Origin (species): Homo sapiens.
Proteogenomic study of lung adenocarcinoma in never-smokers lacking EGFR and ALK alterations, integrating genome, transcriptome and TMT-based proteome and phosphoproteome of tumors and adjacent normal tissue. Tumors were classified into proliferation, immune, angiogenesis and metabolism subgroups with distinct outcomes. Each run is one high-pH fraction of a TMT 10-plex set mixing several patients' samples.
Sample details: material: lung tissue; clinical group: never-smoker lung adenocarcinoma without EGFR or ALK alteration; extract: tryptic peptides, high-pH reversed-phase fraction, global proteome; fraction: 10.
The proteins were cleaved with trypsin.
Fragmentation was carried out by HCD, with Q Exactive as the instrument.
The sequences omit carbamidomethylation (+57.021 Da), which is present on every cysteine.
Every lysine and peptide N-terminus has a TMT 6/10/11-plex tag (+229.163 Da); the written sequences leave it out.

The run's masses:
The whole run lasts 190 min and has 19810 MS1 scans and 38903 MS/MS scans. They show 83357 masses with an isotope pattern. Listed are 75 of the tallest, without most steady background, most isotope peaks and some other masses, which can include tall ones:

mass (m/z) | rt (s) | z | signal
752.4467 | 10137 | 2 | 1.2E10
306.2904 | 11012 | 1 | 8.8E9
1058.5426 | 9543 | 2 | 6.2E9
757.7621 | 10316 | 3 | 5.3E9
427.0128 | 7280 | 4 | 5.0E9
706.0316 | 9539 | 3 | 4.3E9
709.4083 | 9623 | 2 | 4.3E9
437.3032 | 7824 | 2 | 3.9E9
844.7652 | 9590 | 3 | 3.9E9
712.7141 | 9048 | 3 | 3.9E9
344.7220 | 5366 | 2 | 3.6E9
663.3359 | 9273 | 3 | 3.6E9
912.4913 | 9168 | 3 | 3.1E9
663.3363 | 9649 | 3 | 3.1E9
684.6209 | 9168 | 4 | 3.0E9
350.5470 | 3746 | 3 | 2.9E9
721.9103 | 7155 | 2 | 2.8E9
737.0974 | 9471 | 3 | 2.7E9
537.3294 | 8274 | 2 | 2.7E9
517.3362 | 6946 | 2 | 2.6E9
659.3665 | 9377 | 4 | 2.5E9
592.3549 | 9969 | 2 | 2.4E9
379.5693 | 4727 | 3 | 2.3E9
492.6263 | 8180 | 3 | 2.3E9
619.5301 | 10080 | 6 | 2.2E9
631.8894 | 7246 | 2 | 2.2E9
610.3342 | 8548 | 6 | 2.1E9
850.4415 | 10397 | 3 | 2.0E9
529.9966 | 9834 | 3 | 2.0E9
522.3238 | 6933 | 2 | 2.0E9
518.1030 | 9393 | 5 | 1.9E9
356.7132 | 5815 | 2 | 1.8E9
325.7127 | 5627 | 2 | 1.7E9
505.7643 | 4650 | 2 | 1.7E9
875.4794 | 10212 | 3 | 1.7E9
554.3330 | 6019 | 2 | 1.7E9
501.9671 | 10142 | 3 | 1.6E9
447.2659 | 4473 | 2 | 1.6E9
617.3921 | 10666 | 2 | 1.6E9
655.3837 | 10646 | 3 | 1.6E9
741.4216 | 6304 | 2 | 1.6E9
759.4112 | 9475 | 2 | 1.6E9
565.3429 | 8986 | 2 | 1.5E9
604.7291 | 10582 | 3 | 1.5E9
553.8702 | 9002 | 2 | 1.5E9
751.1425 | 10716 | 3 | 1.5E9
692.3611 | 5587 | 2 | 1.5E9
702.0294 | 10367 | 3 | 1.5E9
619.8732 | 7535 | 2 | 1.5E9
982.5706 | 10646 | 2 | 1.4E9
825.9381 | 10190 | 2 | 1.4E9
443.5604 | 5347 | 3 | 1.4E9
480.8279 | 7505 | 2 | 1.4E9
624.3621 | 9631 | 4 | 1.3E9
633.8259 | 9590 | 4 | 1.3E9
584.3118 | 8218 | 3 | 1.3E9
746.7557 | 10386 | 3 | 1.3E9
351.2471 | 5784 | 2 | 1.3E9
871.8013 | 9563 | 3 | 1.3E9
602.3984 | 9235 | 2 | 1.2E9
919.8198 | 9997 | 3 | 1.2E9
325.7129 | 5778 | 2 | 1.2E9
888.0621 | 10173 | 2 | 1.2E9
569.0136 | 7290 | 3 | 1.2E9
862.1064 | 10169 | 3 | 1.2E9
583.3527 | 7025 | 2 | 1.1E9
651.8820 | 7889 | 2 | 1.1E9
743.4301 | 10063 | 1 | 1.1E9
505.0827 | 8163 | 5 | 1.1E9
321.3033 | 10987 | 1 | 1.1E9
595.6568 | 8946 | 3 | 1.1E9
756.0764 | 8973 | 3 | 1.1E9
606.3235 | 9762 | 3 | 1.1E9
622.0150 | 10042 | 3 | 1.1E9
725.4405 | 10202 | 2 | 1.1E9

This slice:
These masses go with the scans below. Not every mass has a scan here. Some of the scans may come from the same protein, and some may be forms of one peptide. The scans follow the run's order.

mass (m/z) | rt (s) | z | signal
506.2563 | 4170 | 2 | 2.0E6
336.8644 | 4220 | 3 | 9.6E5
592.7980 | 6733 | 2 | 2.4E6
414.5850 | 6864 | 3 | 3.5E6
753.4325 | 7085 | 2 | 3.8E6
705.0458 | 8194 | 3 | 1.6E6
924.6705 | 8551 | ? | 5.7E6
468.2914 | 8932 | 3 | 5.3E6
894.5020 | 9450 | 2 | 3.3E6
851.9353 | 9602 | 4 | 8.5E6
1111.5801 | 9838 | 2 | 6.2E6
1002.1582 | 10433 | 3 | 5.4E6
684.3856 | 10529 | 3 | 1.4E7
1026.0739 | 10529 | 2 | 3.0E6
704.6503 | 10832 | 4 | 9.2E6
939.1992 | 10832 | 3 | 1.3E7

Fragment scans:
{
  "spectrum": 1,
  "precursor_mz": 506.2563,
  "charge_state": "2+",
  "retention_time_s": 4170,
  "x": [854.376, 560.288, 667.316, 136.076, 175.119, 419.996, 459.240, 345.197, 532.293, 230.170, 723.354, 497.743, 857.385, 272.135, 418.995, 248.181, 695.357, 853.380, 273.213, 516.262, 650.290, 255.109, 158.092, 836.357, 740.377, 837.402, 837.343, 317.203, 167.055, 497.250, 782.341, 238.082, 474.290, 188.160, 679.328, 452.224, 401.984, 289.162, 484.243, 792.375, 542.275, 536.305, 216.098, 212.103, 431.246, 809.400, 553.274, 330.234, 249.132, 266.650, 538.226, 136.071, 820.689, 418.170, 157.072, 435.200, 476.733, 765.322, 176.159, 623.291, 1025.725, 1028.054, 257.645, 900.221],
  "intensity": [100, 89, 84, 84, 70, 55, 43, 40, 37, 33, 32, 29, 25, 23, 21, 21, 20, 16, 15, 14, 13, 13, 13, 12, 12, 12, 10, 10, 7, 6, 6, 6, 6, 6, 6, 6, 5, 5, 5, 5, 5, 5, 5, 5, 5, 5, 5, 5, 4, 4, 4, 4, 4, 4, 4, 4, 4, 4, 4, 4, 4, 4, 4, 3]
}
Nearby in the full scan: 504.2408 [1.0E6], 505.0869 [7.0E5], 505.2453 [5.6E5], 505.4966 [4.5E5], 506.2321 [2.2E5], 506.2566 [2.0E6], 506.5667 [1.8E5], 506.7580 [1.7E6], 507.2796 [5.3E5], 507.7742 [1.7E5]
Ions assigned: -
Assignment: unknown

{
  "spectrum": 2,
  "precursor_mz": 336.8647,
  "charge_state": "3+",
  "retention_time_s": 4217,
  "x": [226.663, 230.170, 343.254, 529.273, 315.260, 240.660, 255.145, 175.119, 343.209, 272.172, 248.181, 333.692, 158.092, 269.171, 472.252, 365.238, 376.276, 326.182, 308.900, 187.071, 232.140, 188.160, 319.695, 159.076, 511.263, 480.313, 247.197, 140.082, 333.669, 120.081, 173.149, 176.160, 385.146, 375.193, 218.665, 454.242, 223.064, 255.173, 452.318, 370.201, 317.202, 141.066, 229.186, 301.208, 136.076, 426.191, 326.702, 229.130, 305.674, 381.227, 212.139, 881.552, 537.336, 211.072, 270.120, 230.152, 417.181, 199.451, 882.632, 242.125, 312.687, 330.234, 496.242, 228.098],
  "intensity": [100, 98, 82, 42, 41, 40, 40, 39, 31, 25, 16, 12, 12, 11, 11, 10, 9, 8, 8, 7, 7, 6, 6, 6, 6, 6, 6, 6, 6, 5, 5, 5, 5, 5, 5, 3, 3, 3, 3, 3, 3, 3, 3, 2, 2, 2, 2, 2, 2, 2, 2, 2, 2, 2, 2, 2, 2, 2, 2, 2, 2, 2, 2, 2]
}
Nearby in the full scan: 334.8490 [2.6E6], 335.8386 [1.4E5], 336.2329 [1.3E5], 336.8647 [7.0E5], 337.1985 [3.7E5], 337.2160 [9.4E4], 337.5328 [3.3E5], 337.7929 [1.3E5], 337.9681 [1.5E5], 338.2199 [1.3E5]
Ions assigned: 175.119 = y1, 272.172 = y2, 343.209 = y3, 472.252 = y4, 529.273 = y5, 333.669 = y6++, 343.254 = b1, 480.313 = b2, 240.660 = b2++, 537.336 = b3, 269.171 = b3++, 333.692 = b4++, 158.092 = y1-NH3, 255.145 = y2-NH3, 326.182 = y3-NH3, 454.242 = y4-H2O, 511.263 = y5-H2O, 315.260 = a1, 452.318 = a2, 159.076 = internal-GE-CO, 187.071 = internal-GE, 230.170 = cleaved tag
Assignment: LHGEAPR [confident]

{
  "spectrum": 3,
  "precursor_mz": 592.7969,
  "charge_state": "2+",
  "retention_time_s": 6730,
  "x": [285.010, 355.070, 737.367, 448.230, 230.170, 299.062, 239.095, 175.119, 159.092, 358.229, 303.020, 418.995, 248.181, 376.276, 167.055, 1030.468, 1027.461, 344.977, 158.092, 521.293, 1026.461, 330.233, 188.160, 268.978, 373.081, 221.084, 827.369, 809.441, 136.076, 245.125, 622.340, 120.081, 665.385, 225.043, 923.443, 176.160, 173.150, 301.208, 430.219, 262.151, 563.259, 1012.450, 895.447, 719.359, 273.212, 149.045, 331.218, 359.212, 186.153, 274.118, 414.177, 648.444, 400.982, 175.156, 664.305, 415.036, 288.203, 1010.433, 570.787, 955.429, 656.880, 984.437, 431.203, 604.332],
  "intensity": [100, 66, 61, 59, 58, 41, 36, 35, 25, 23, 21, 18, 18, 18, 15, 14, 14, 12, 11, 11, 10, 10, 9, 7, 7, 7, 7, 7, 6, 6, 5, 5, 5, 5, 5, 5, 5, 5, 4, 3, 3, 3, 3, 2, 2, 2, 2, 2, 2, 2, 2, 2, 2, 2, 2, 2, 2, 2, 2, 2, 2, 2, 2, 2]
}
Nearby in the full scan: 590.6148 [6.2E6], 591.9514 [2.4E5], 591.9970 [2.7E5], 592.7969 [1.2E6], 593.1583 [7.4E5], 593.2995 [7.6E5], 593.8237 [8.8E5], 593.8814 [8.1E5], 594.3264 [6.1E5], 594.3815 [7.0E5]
Ions assigned: 175.119 = y1, 262.151 = y2, 448.230 = y3, 563.259 = y4, 664.305 = y5, 827.369 = y6, 358.229 = b1, 521.293 = b2, 622.340 = b3, 737.367 = b4, 923.443 = b5, 158.092 = y1-NH3, 245.125 = y2-NH3, 430.219 = y3-H2O, 431.203 = y3-NH3, 604.332 = b3-H2O, 719.359 = b4-H2O, 330.233 = a1, 895.447 = a5, 136.076 = Y immonium, 159.092 = W immonium, 230.170 = cleaved tag
Assignment: QYTDWSR [confident]

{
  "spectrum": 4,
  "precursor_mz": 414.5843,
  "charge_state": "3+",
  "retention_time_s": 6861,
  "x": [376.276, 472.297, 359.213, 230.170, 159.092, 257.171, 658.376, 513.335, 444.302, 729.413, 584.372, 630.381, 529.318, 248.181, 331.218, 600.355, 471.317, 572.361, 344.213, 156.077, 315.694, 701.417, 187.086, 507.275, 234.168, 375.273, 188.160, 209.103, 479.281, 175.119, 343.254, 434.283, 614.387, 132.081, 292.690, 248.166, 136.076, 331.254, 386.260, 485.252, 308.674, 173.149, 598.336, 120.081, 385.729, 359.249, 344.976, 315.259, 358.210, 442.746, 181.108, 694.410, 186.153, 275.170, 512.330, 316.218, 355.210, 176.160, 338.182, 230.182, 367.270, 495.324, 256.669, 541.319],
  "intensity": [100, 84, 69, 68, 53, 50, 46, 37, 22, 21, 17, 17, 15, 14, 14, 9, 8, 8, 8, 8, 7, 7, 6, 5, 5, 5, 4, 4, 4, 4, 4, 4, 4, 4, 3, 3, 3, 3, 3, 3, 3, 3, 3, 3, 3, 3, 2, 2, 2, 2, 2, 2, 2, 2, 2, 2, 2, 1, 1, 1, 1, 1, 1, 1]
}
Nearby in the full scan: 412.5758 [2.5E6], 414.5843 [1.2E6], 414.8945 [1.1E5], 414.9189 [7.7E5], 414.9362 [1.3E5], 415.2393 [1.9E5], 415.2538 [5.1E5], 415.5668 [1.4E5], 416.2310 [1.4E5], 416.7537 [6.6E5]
Ions assigned: 376.276 = y1, 513.335 = y2, 257.171 = y2++, 584.372 = y3, 292.690 = y3++, 344.213 = b1, 658.376 = b5, 729.413 = b6, 359.249 = y1-NH3, 495.324 = y2-H2O, 485.252 = b3-NH3, 316.218 = a1, 630.381 = a5, 701.417 = a6, 230.170 = cleaved tag
Assignment: NSAGVAHK [doubtful] / PSIMAHK [doubtful]

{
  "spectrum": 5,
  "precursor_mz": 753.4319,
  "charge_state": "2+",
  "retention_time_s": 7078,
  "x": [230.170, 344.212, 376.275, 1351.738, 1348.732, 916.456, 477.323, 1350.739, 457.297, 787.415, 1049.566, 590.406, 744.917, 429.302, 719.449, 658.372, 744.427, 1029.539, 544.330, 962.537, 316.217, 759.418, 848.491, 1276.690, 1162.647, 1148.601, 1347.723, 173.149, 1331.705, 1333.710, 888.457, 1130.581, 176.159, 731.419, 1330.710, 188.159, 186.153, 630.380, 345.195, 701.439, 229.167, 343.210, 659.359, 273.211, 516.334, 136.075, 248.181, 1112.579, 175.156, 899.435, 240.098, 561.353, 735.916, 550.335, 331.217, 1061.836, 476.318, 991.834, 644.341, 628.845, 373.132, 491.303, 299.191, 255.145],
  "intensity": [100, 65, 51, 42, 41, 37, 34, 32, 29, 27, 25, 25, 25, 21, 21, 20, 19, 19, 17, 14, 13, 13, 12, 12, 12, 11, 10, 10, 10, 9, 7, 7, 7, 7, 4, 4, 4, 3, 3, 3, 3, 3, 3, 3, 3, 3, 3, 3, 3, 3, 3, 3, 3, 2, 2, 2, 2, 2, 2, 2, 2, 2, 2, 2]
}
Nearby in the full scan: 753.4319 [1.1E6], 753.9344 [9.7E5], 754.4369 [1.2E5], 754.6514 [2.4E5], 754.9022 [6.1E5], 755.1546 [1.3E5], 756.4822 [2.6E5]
Ions assigned: 376.275 = y1, 477.323 = y2, 590.406 = y3, 719.449 = y4, 848.491 = y5, 962.537 = y6, 1049.566 = y7, 1162.647 = y8, 344.212 = b1, 457.297 = b2, 544.330 = b3, 658.372 = b4, 787.415 = b5, 916.456 = b6, 1029.539 = b7, 1130.581 = b8, 701.439 = y4-H2O, 899.435 = b6-NH3, 1112.579 = b8-H2O, 316.217 = a1, 429.302 = a2, 516.334 = a3, 630.380 = a4, 759.418 = a5, 888.457 = a6, 744.427 = precursor-H2O++, 744.917 = precursor-NH3++, 373.132 = internal-NEE, 230.170 = cleaved tag
Assignment: NLSNEELTK [confident]

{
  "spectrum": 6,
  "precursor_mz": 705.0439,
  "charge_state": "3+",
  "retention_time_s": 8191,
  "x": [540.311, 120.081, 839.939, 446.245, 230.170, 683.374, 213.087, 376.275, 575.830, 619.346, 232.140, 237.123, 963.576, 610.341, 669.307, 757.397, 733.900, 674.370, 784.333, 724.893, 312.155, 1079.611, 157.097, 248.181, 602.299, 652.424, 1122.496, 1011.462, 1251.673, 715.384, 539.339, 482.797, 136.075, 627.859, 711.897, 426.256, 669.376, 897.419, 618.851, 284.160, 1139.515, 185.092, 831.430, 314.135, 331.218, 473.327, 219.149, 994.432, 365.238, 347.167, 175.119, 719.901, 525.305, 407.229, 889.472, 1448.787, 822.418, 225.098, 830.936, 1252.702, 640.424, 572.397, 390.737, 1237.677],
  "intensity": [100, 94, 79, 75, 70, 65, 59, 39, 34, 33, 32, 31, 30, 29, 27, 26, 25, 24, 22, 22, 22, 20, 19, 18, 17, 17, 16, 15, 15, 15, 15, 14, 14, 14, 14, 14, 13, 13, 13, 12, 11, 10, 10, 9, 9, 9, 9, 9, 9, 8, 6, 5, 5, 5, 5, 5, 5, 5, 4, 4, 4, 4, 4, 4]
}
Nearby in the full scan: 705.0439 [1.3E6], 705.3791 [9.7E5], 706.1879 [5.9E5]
Ions assigned: 237.123 = y2, 390.737 = b5++, 426.256 = b6++, 482.797 = b7++, 1079.611 = b8, 540.311 = b8++, 575.830 = b9++, 1237.677 = b10, 619.346 = b10++, 683.374 = b11++, 733.900 = b12++, 839.939 = b14++, 889.472 = b15++, 610.341 = b10-H2O++, 674.370 = b11-H2O++, 1448.787 = b12-H2O, 724.893 = b12-H2O++, 830.936 = b14-H2O++, 831.430 = b14-NH3++, 185.092 = internal-PD-CO, 213.087 = internal-PD, 225.098 = internal-HS, 312.155 = internal-PDV, 314.135 = internal-TPD, 120.081 = F immonium, 230.170 = cleaved tag
Assignment: RGIHSAIDASQTPDVVFA [confident]

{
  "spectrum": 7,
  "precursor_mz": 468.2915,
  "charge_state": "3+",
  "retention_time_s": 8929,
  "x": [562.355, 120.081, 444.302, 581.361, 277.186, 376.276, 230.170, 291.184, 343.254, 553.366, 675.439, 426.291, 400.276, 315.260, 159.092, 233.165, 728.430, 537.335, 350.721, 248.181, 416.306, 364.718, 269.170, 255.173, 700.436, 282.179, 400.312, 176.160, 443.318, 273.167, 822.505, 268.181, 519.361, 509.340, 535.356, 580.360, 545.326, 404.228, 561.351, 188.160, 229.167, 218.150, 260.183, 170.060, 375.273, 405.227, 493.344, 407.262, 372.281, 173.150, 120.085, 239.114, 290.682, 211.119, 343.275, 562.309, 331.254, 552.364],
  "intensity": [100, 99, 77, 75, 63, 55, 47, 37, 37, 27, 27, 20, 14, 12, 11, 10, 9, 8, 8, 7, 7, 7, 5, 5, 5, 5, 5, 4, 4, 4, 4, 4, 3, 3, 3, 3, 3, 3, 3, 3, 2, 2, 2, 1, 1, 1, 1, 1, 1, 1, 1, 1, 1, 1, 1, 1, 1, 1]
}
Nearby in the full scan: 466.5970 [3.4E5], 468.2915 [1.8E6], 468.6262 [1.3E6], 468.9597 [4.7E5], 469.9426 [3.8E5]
Ions assigned: 376.276 = y1, 562.355 = y2, 675.439 = y3, 822.505 = y4, 343.254 = b1, 444.302 = b2, 581.361 = b3, 291.184 = b3++, 728.430 = b4, 364.718 = b4++, 545.326 = y2-NH3, 273.167 = y2-NH3++, 426.291 = b2-H2O, 282.179 = b3-H2O++, 315.260 = a1, 416.306 = a2, 553.366 = a3, 700.436 = a4, 211.119 = internal-TH-CO, 239.114 = internal-TH, 120.081 = F immonium, 159.092 = W immonium, 230.170 = cleaved tag
Assignment: LTHFIWK [confident]

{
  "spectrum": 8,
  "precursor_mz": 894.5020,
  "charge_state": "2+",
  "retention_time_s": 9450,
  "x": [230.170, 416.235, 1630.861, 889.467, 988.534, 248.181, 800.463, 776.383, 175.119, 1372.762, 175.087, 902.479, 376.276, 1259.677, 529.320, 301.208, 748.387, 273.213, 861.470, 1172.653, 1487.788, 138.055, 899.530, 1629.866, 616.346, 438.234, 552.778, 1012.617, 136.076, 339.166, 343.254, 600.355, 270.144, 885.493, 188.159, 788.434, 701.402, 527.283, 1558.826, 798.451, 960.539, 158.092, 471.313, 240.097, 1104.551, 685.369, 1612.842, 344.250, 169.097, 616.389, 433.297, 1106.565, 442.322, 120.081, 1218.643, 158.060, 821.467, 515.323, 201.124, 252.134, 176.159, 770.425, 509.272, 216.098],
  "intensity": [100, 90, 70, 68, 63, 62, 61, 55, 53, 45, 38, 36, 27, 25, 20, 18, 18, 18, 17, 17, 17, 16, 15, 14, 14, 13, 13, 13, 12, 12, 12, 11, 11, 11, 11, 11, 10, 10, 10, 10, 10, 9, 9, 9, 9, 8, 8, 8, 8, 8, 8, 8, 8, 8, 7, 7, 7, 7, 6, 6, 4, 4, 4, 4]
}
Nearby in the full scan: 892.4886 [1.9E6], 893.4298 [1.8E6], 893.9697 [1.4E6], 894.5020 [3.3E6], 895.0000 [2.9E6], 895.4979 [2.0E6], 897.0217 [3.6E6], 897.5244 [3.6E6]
Ions assigned: 175.119 = y1, 800.463 = y8, 899.530 = y9, 1012.617 = y10, 1172.653 = y11, 1259.677 = y12, 1372.762 = y13, 1487.788 = y14, 301.208 = b1, 416.235 = b2, 529.320 = b3, 616.346 = b4, 776.383 = b5, 889.467 = b6, 988.534 = b7, 158.092 = y1-NH3, 273.213 = a1, 748.387 = a5, 861.470 = a6, 960.539 = a7, 885.493 = precursor-H2O++, 169.097 = internal-PA, 201.124 = internal-LS, 252.134 = internal-PAT-H2O, 270.144 = internal-PAT, 527.283 = internal-PATSVA, 230.170 = cleaved tag
Assignment: ADLSCLVPATSVAVR [confident]

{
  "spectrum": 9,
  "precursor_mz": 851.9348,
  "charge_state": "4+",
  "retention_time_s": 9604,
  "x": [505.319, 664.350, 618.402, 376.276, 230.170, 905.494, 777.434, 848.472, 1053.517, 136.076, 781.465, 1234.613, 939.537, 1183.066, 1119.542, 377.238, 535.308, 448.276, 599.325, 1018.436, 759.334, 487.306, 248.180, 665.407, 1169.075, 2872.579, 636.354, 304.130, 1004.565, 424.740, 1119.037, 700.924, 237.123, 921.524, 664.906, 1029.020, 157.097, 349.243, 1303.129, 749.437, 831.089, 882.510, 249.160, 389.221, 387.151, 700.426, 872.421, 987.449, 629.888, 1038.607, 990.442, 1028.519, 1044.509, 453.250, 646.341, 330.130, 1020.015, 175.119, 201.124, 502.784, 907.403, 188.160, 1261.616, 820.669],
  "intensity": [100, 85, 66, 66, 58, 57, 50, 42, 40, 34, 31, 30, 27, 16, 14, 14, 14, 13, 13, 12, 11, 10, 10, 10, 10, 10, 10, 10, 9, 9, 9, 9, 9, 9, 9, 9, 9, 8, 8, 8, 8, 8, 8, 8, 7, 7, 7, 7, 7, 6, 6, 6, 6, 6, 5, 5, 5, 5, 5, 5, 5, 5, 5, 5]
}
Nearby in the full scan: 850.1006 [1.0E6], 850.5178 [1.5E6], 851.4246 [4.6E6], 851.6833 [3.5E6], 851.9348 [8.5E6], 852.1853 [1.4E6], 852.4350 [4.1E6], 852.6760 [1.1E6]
Ions assigned: 376.276 = y1, 505.319 = y2, 618.402 = y3, 781.465 = y4, 882.510 = y5, 939.537 = y6, 1038.607 = y7, 1028.519 = y17++, 377.238 = b1, 448.276 = b2, 535.308 = b3, 664.350 = b4, 777.434 = b5, 848.472 = b6, 905.494 = b7, 1004.565 = b8, 1234.613 = b10, 1053.517 = b19++, 1119.037 = b20++, 1183.066 = b21++, 487.306 = y2-H2O, 921.524 = y6-H2O, 1020.015 = y17-NH3++, 646.341 = b4-H2O, 1044.509 = b19-H2O++, 1303.129 = b24-NH3++, 349.243 = a1, 636.354 = a4, 749.437 = a5, 157.097 = internal-GV, 330.130 = internal-VDD, 387.151 = internal-GVDD, 136.076 = Y immonium, 230.170 = cleaved tag, 1029.020 = y17++ 13C, 1119.542 = b20++ 13C
Assignment: FASEIAGVDDLGTTGRGNDMQVGTYIEK picked at isotope +2 [fairly confident]

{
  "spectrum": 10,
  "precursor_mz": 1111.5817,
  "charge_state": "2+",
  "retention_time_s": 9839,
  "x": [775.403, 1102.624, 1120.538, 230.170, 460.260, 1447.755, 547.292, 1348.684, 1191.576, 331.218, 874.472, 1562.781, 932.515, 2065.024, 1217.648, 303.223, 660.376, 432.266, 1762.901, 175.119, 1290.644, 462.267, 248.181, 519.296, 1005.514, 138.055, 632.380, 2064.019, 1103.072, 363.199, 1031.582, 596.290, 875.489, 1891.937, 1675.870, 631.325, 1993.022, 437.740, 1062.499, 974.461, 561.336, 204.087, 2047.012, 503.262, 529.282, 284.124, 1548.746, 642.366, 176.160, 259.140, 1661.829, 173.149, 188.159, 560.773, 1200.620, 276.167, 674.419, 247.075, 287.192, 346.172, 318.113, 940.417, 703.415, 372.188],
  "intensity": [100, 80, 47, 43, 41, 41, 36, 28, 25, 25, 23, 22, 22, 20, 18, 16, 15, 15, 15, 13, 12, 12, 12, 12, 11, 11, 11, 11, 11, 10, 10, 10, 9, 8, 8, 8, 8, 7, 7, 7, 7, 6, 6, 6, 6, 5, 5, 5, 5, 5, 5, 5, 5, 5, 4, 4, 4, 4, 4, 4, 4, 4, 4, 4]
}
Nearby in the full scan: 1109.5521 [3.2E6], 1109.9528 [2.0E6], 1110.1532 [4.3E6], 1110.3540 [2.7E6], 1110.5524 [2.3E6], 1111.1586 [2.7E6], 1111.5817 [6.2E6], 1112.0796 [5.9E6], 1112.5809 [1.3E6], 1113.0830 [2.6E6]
Ions assigned: 175.119 = y1, 276.167 = y2, 363.199 = y3, 462.267 = y4, 561.336 = y5, 674.419 = y6, 875.489 = y8, 932.515 = y9, 1031.582 = y10, 1102.624 = y11, 1217.648 = y12, 1348.684 = y13, 1447.755 = y14, 1562.781 = y15, 1675.870 = y16, 1762.901 = y17, 1891.937 = y18, 331.218 = b1, 460.260 = b2, 547.292 = b3, 660.376 = b4, 775.403 = b5, 874.472 = b6, 1005.514 = b7, 1120.538 = b8, 1191.576 = b9, 1290.644 = b10, 1548.746 = b13, 1661.829 = b14, 259.140 = y2-NH3, 346.172 = y3-NH3, 1200.620 = y12-NH3, 529.282 = b3-H2O, 642.366 = b4-H2O, 303.223 = a1, 432.266 = a2, 519.296 = a3, 632.380 = a4, 1103.072 = precursor-NH3++, 247.075 = internal-MD, 318.113 = internal-MDA, 372.188 = internal-GSNI, 230.170 = cleaved tag
Assignment: TESIDVMDAVGSNIVVSTR [confident]

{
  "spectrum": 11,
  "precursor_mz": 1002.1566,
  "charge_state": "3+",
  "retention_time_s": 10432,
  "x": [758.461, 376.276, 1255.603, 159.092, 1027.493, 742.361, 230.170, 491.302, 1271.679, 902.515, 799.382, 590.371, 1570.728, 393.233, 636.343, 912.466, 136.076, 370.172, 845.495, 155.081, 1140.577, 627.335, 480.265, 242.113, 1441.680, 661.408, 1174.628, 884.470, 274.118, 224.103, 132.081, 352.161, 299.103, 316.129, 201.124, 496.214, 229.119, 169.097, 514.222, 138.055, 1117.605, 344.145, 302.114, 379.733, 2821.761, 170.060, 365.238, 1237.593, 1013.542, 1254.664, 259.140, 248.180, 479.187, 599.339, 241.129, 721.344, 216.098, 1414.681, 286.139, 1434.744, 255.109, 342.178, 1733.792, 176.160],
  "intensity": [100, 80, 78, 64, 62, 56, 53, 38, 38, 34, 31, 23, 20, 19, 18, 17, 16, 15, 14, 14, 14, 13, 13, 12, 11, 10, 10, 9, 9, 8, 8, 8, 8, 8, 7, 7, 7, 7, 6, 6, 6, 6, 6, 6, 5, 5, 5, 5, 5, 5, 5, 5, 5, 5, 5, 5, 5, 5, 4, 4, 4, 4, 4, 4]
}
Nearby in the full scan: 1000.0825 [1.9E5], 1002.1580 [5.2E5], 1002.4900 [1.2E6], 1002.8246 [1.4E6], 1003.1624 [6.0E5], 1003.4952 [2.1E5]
Ions assigned: 376.276 = y1, 491.302 = y2, 590.371 = y3, 661.408 = y4, 758.461 = y5, 379.733 = y5++, 845.495 = y6, 902.515 = y7, 1117.605 = y9, 1174.628 = y10, 1271.679 = y11, 636.343 = y11++, 1434.744 = y12, 393.233 = b1, 480.265 = b2, 627.335 = b3, 742.361 = b4, 799.382 = b5, 912.466 = b6, 1027.493 = b7, 1140.577 = b8, 1255.603 = b9, 1441.680 = b10, 1570.728 = b11, 1733.792 = b12, 1013.542 = y8-NH3, 1254.664 = y11-NH3, 1237.593 = b9-H2O, 365.238 = a1, 599.339 = a3, 884.470 = a6, 155.081 = internal-PG, 169.097 = internal-PA, 201.124 = internal-LD-CO, 216.098 = internal-SQ, 224.103 = internal-PGS-H2O, 229.119 = internal-LD, 242.113 = internal-PGS, 274.118 = internal-DW-CO, 286.139 = internal-DGL, 302.114 = internal-DW, 316.129 = internal-WE, 344.145 = internal-DLD, 370.172 = internal-PGSQ, 514.222 = internal-PGSQGS, 136.076 = Y immonium, 159.092 = W immonium, 230.170 = cleaved tag
Assignment: YSFDGLDLDWEYPGSQGSPAVDK [confident]

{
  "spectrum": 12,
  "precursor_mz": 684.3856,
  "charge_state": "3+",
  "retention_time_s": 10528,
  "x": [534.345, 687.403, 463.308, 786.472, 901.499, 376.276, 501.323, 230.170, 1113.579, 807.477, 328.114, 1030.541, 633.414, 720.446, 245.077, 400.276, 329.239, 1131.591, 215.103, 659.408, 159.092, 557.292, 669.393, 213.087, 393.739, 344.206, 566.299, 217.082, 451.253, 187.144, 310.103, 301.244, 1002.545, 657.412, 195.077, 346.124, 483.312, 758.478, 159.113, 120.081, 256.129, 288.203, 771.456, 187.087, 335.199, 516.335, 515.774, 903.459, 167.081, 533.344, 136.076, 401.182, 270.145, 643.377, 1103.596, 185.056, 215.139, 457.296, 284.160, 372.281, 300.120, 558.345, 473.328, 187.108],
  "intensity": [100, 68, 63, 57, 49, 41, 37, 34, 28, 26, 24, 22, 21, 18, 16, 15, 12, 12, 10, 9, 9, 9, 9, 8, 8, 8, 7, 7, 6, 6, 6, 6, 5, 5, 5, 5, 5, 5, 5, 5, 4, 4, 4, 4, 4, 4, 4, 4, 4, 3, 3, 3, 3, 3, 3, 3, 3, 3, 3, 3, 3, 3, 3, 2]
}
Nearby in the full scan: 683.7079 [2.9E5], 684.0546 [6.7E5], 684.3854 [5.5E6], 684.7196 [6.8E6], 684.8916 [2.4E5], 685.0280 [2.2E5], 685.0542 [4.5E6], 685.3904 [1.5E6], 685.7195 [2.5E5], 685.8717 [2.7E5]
Ions assigned: 376.276 = y1, 463.308 = y2, 534.345 = y3, 633.414 = y4, 720.446 = y5, 807.477 = y6, 329.239 = b1, 400.276 = b2, 501.323 = b3, 687.403 = b4, 786.472 = b5, 901.499 = b6, 1030.541 = b7, 1131.591 = b8, 516.335 = y3-H2O, 483.312 = b3-H2O, 669.393 = b4-H2O, 1113.579 = b8-H2O, 301.244 = a1, 372.281 = a2, 473.328 = a3, 659.408 = a4, 758.478 = a5, 1002.545 = a7, 1103.596 = a8, 159.113 = internal-SV-CO, 187.108 = internal-SV, 187.144 = internal-TL-CO, 215.103 = internal-VD, 215.139 = internal-TL, 217.082 = internal-DE-CO, 245.077 = internal-DE, 328.114 = internal-DET-H2O, 346.124 = internal-DET, 401.182 = internal-WVD, 159.092 = W immonium, 230.170 = cleaved tag
Assignment: VATWVDETLSSVASK [confident]

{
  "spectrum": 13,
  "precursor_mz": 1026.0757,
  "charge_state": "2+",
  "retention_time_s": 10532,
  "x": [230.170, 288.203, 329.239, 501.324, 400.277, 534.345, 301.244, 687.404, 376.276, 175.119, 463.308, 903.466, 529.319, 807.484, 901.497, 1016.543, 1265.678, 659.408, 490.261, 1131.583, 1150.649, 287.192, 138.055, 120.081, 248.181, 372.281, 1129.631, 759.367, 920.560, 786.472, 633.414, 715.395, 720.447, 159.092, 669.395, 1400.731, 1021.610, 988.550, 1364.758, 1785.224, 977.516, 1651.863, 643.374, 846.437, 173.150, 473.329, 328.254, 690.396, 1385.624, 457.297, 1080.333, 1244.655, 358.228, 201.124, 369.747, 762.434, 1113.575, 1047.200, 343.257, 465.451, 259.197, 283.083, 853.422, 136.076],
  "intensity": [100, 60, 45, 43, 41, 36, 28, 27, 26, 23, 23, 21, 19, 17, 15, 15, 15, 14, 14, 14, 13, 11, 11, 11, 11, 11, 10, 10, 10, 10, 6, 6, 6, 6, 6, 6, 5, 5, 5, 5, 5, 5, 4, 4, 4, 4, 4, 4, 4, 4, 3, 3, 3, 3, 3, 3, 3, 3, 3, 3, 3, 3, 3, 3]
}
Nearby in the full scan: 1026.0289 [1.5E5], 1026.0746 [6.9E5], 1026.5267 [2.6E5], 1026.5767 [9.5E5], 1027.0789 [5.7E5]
The same neutral mass as scan 12, at another charge and at about the same time. Shared peaks include that scan's b6, b8, y1, y2, y3, y4, y5 and y6.
Ions assigned: 376.276 = y1, 463.308 = y2, 534.345 = y3, 633.414 = y4, 720.447 = y5, 807.484 = y6, 920.560 = y7, 1021.610 = y8, 1150.649 = y9, 1265.678 = y10, 1364.758 = y11, 1651.863 = y13, 329.239 = b1, 400.277 = b2, 501.324 = b3, 687.404 = b4, 786.472 = b5, 901.497 = b6, 1131.583 = b8, 669.395 = b4-H2O, 1113.575 = b8-H2O, 1400.731 = b11-H2O, 301.244 = a1, 372.281 = a2, 473.329 = a3, 659.408 = a4, 201.124 = internal-LS, 159.092 = W immonium, 230.170 = cleaved tag
Assignment: VATWVDETLSSVASK [confident]

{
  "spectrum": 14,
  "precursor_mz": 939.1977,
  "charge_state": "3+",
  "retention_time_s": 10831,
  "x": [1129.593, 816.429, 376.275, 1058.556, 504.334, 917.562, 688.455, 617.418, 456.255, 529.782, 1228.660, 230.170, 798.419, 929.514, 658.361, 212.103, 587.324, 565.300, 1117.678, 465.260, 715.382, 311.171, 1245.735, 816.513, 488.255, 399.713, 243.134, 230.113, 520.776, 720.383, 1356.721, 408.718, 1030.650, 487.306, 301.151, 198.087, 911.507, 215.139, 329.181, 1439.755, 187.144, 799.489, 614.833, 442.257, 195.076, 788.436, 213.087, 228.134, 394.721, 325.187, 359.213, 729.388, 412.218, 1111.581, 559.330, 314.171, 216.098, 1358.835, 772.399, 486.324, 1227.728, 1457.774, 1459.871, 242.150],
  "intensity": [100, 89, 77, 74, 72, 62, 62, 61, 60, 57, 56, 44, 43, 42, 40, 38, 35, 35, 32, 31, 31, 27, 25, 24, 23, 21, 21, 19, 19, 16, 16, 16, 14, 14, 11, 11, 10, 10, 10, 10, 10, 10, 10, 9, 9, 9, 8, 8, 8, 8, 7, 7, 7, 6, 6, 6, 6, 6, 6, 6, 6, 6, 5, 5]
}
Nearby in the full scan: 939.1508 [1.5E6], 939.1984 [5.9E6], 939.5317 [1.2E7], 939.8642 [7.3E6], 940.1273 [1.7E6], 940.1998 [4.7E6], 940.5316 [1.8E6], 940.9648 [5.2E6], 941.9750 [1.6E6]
Ions assigned: 376.275 = y1, 504.334 = y2, 617.418 = y3, 688.455 = y4, 816.513 = y5, 917.562 = y6, 1030.650 = y7, 1117.678 = y8, 1245.735 = y9, 1459.871 = y11, 359.213 = b1, 488.255 = b2, 587.324 = b3, 658.361 = b4, 715.382 = b5, 816.429 = b6, 929.514 = b7, 1058.556 = b8, 1129.593 = b9, 1228.660 = b10, 1356.721 = b11, 1457.774 = b12, 486.324 = y2-H2O, 487.306 = y2-NH3, 799.489 = y5-NH3, 1227.728 = y9-H2O, 798.419 = b6-H2O, 911.507 = b7-H2O, 1111.581 = b9-H2O, 1439.755 = b12-H2O, 559.330 = a3, 788.436 = a6, 187.144 = internal-TL-CO, 198.087 = internal-QS-H2O, 212.103 = internal-QT-H2O, 215.139 = internal-TL, 216.098 = internal-QS, 228.134 = internal-VQ, 230.113 = internal-QT, 242.150 = internal-IQ, 243.134 = internal-LE, 301.151 = internal-TQA, 311.171 = internal-VQT-H2O, 314.171 = internal-LEA, 329.181 = internal-VQT, 230.170 = cleaved tag
Assignment: EEVAGTLEAVQTIQSITQALQK [confident]

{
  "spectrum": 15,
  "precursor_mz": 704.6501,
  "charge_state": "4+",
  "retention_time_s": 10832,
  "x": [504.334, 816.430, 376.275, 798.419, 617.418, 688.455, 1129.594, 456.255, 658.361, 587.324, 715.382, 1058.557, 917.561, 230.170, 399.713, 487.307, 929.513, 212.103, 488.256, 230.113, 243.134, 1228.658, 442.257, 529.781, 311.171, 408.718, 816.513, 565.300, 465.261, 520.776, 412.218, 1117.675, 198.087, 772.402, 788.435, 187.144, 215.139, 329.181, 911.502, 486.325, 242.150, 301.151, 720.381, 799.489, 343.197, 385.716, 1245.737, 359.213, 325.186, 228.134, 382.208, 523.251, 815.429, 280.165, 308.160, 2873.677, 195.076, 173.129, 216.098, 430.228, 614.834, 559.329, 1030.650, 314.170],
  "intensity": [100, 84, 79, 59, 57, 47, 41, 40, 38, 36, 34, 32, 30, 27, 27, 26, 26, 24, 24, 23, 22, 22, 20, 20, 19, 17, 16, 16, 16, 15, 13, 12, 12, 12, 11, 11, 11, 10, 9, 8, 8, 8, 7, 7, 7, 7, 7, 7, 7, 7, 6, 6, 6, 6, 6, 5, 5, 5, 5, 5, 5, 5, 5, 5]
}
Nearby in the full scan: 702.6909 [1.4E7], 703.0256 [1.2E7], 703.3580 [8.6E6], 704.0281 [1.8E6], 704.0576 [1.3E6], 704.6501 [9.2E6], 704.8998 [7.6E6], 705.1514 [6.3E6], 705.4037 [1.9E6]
The same neutral mass as scan 14, at another charge and at about the same time. Shared peaks include scan 14's y2, y3, y4, y5, y6, y7, y8 and y9.
Ions assigned: 376.275 = y1, 504.334 = y2, 617.418 = y3, 688.455 = y4, 816.513 = y5, 917.561 = y6, 1030.650 = y7, 1117.675 = y8, 1245.737 = y9, 359.213 = b1, 488.256 = b2, 587.324 = b3, 658.361 = b4, 715.382 = b5, 816.430 = b6, 929.513 = b7, 1058.557 = b8, 1129.594 = b9, 1228.658 = b10, 486.325 = y2-H2O, 487.307 = y2-NH3, 799.489 = y5-NH3, 798.419 = b6-H2O, 911.502 = b7-H2O, 559.329 = a3, 788.435 = a6, 187.144 = internal-TL-CO, 198.087 = internal-QS-H2O, 212.103 = internal-QT-H2O, 215.139 = internal-TL, 216.098 = internal-QS, 228.134 = internal-VQ, 230.113 = internal-QT, 242.150 = internal-IQ, 243.134 = internal-LE, 301.151 = internal-TQA, 311.171 = internal-VQT-H2O, 314.170 = internal-LEA, 325.186 = internal-QTI-H2O, 329.181 = internal-VQT, 343.197 = internal-QTI, 430.228 = internal-TIQS, 230.170 = cleaved tag
Assignment: EEVAGTLEAVQTIQSITQALQK [confident]

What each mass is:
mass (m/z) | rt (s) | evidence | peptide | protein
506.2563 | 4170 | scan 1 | not assigned | -
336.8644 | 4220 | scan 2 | LHGEAPR | EIF3B
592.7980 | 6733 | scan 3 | QYTDWSR | UTP4
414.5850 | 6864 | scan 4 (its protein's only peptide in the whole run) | NSAGVAHK (only a guess) | HMCN2, if the peptide is right (rests on one peptide)
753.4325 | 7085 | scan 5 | NLSNEELTK | FCHO2
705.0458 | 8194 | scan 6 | RGIHSAIDASQTPDVVFA | AK2
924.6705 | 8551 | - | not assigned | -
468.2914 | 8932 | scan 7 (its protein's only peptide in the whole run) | LTHFIWK | FMO5 (rests on one peptide)
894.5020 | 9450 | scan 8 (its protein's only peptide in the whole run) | ADLSCLVPATSVAVR | FAM98C (rests on one peptide)
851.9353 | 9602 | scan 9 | FASEIAGVDDLGTTGRGNDMQVGTYIEK picked at isotope +2 | NDUFS1
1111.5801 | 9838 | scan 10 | TESIDVMDAVGSNIVVSTR | NDUFS1
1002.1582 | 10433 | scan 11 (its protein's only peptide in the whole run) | YSFDGLDLDWEYPGSQGSPAVDK | CHIT1 (rests on one peptide)
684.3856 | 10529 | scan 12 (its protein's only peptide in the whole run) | VATWVDETLSSVASK | UBR5 (rests on one peptide)
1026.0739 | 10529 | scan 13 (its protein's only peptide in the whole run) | VATWVDETLSSVASK | UBR5 (rests on one peptide)
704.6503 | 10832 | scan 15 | EEVAGTLEAVQTIQSITQALQK | FCHO2
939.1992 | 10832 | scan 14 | EEVAGTLEAVQTIQSITQALQK | FCHO2

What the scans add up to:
- Scans 5, 14 and 15: 2 peptides of F-BAR domain only protein 2 (FCHO2, Q0JRZ9). These scans cover residues 117-138 and 401-409 of its 810 residues.
- Scans 9 and 10: 2 peptides of NADH-ubiquinone oxidoreductase 75 kDa subunit, mitochondrial (NDUFS1, P28331). These scans cover residues 185-212 and 248-266 of its 727 residues.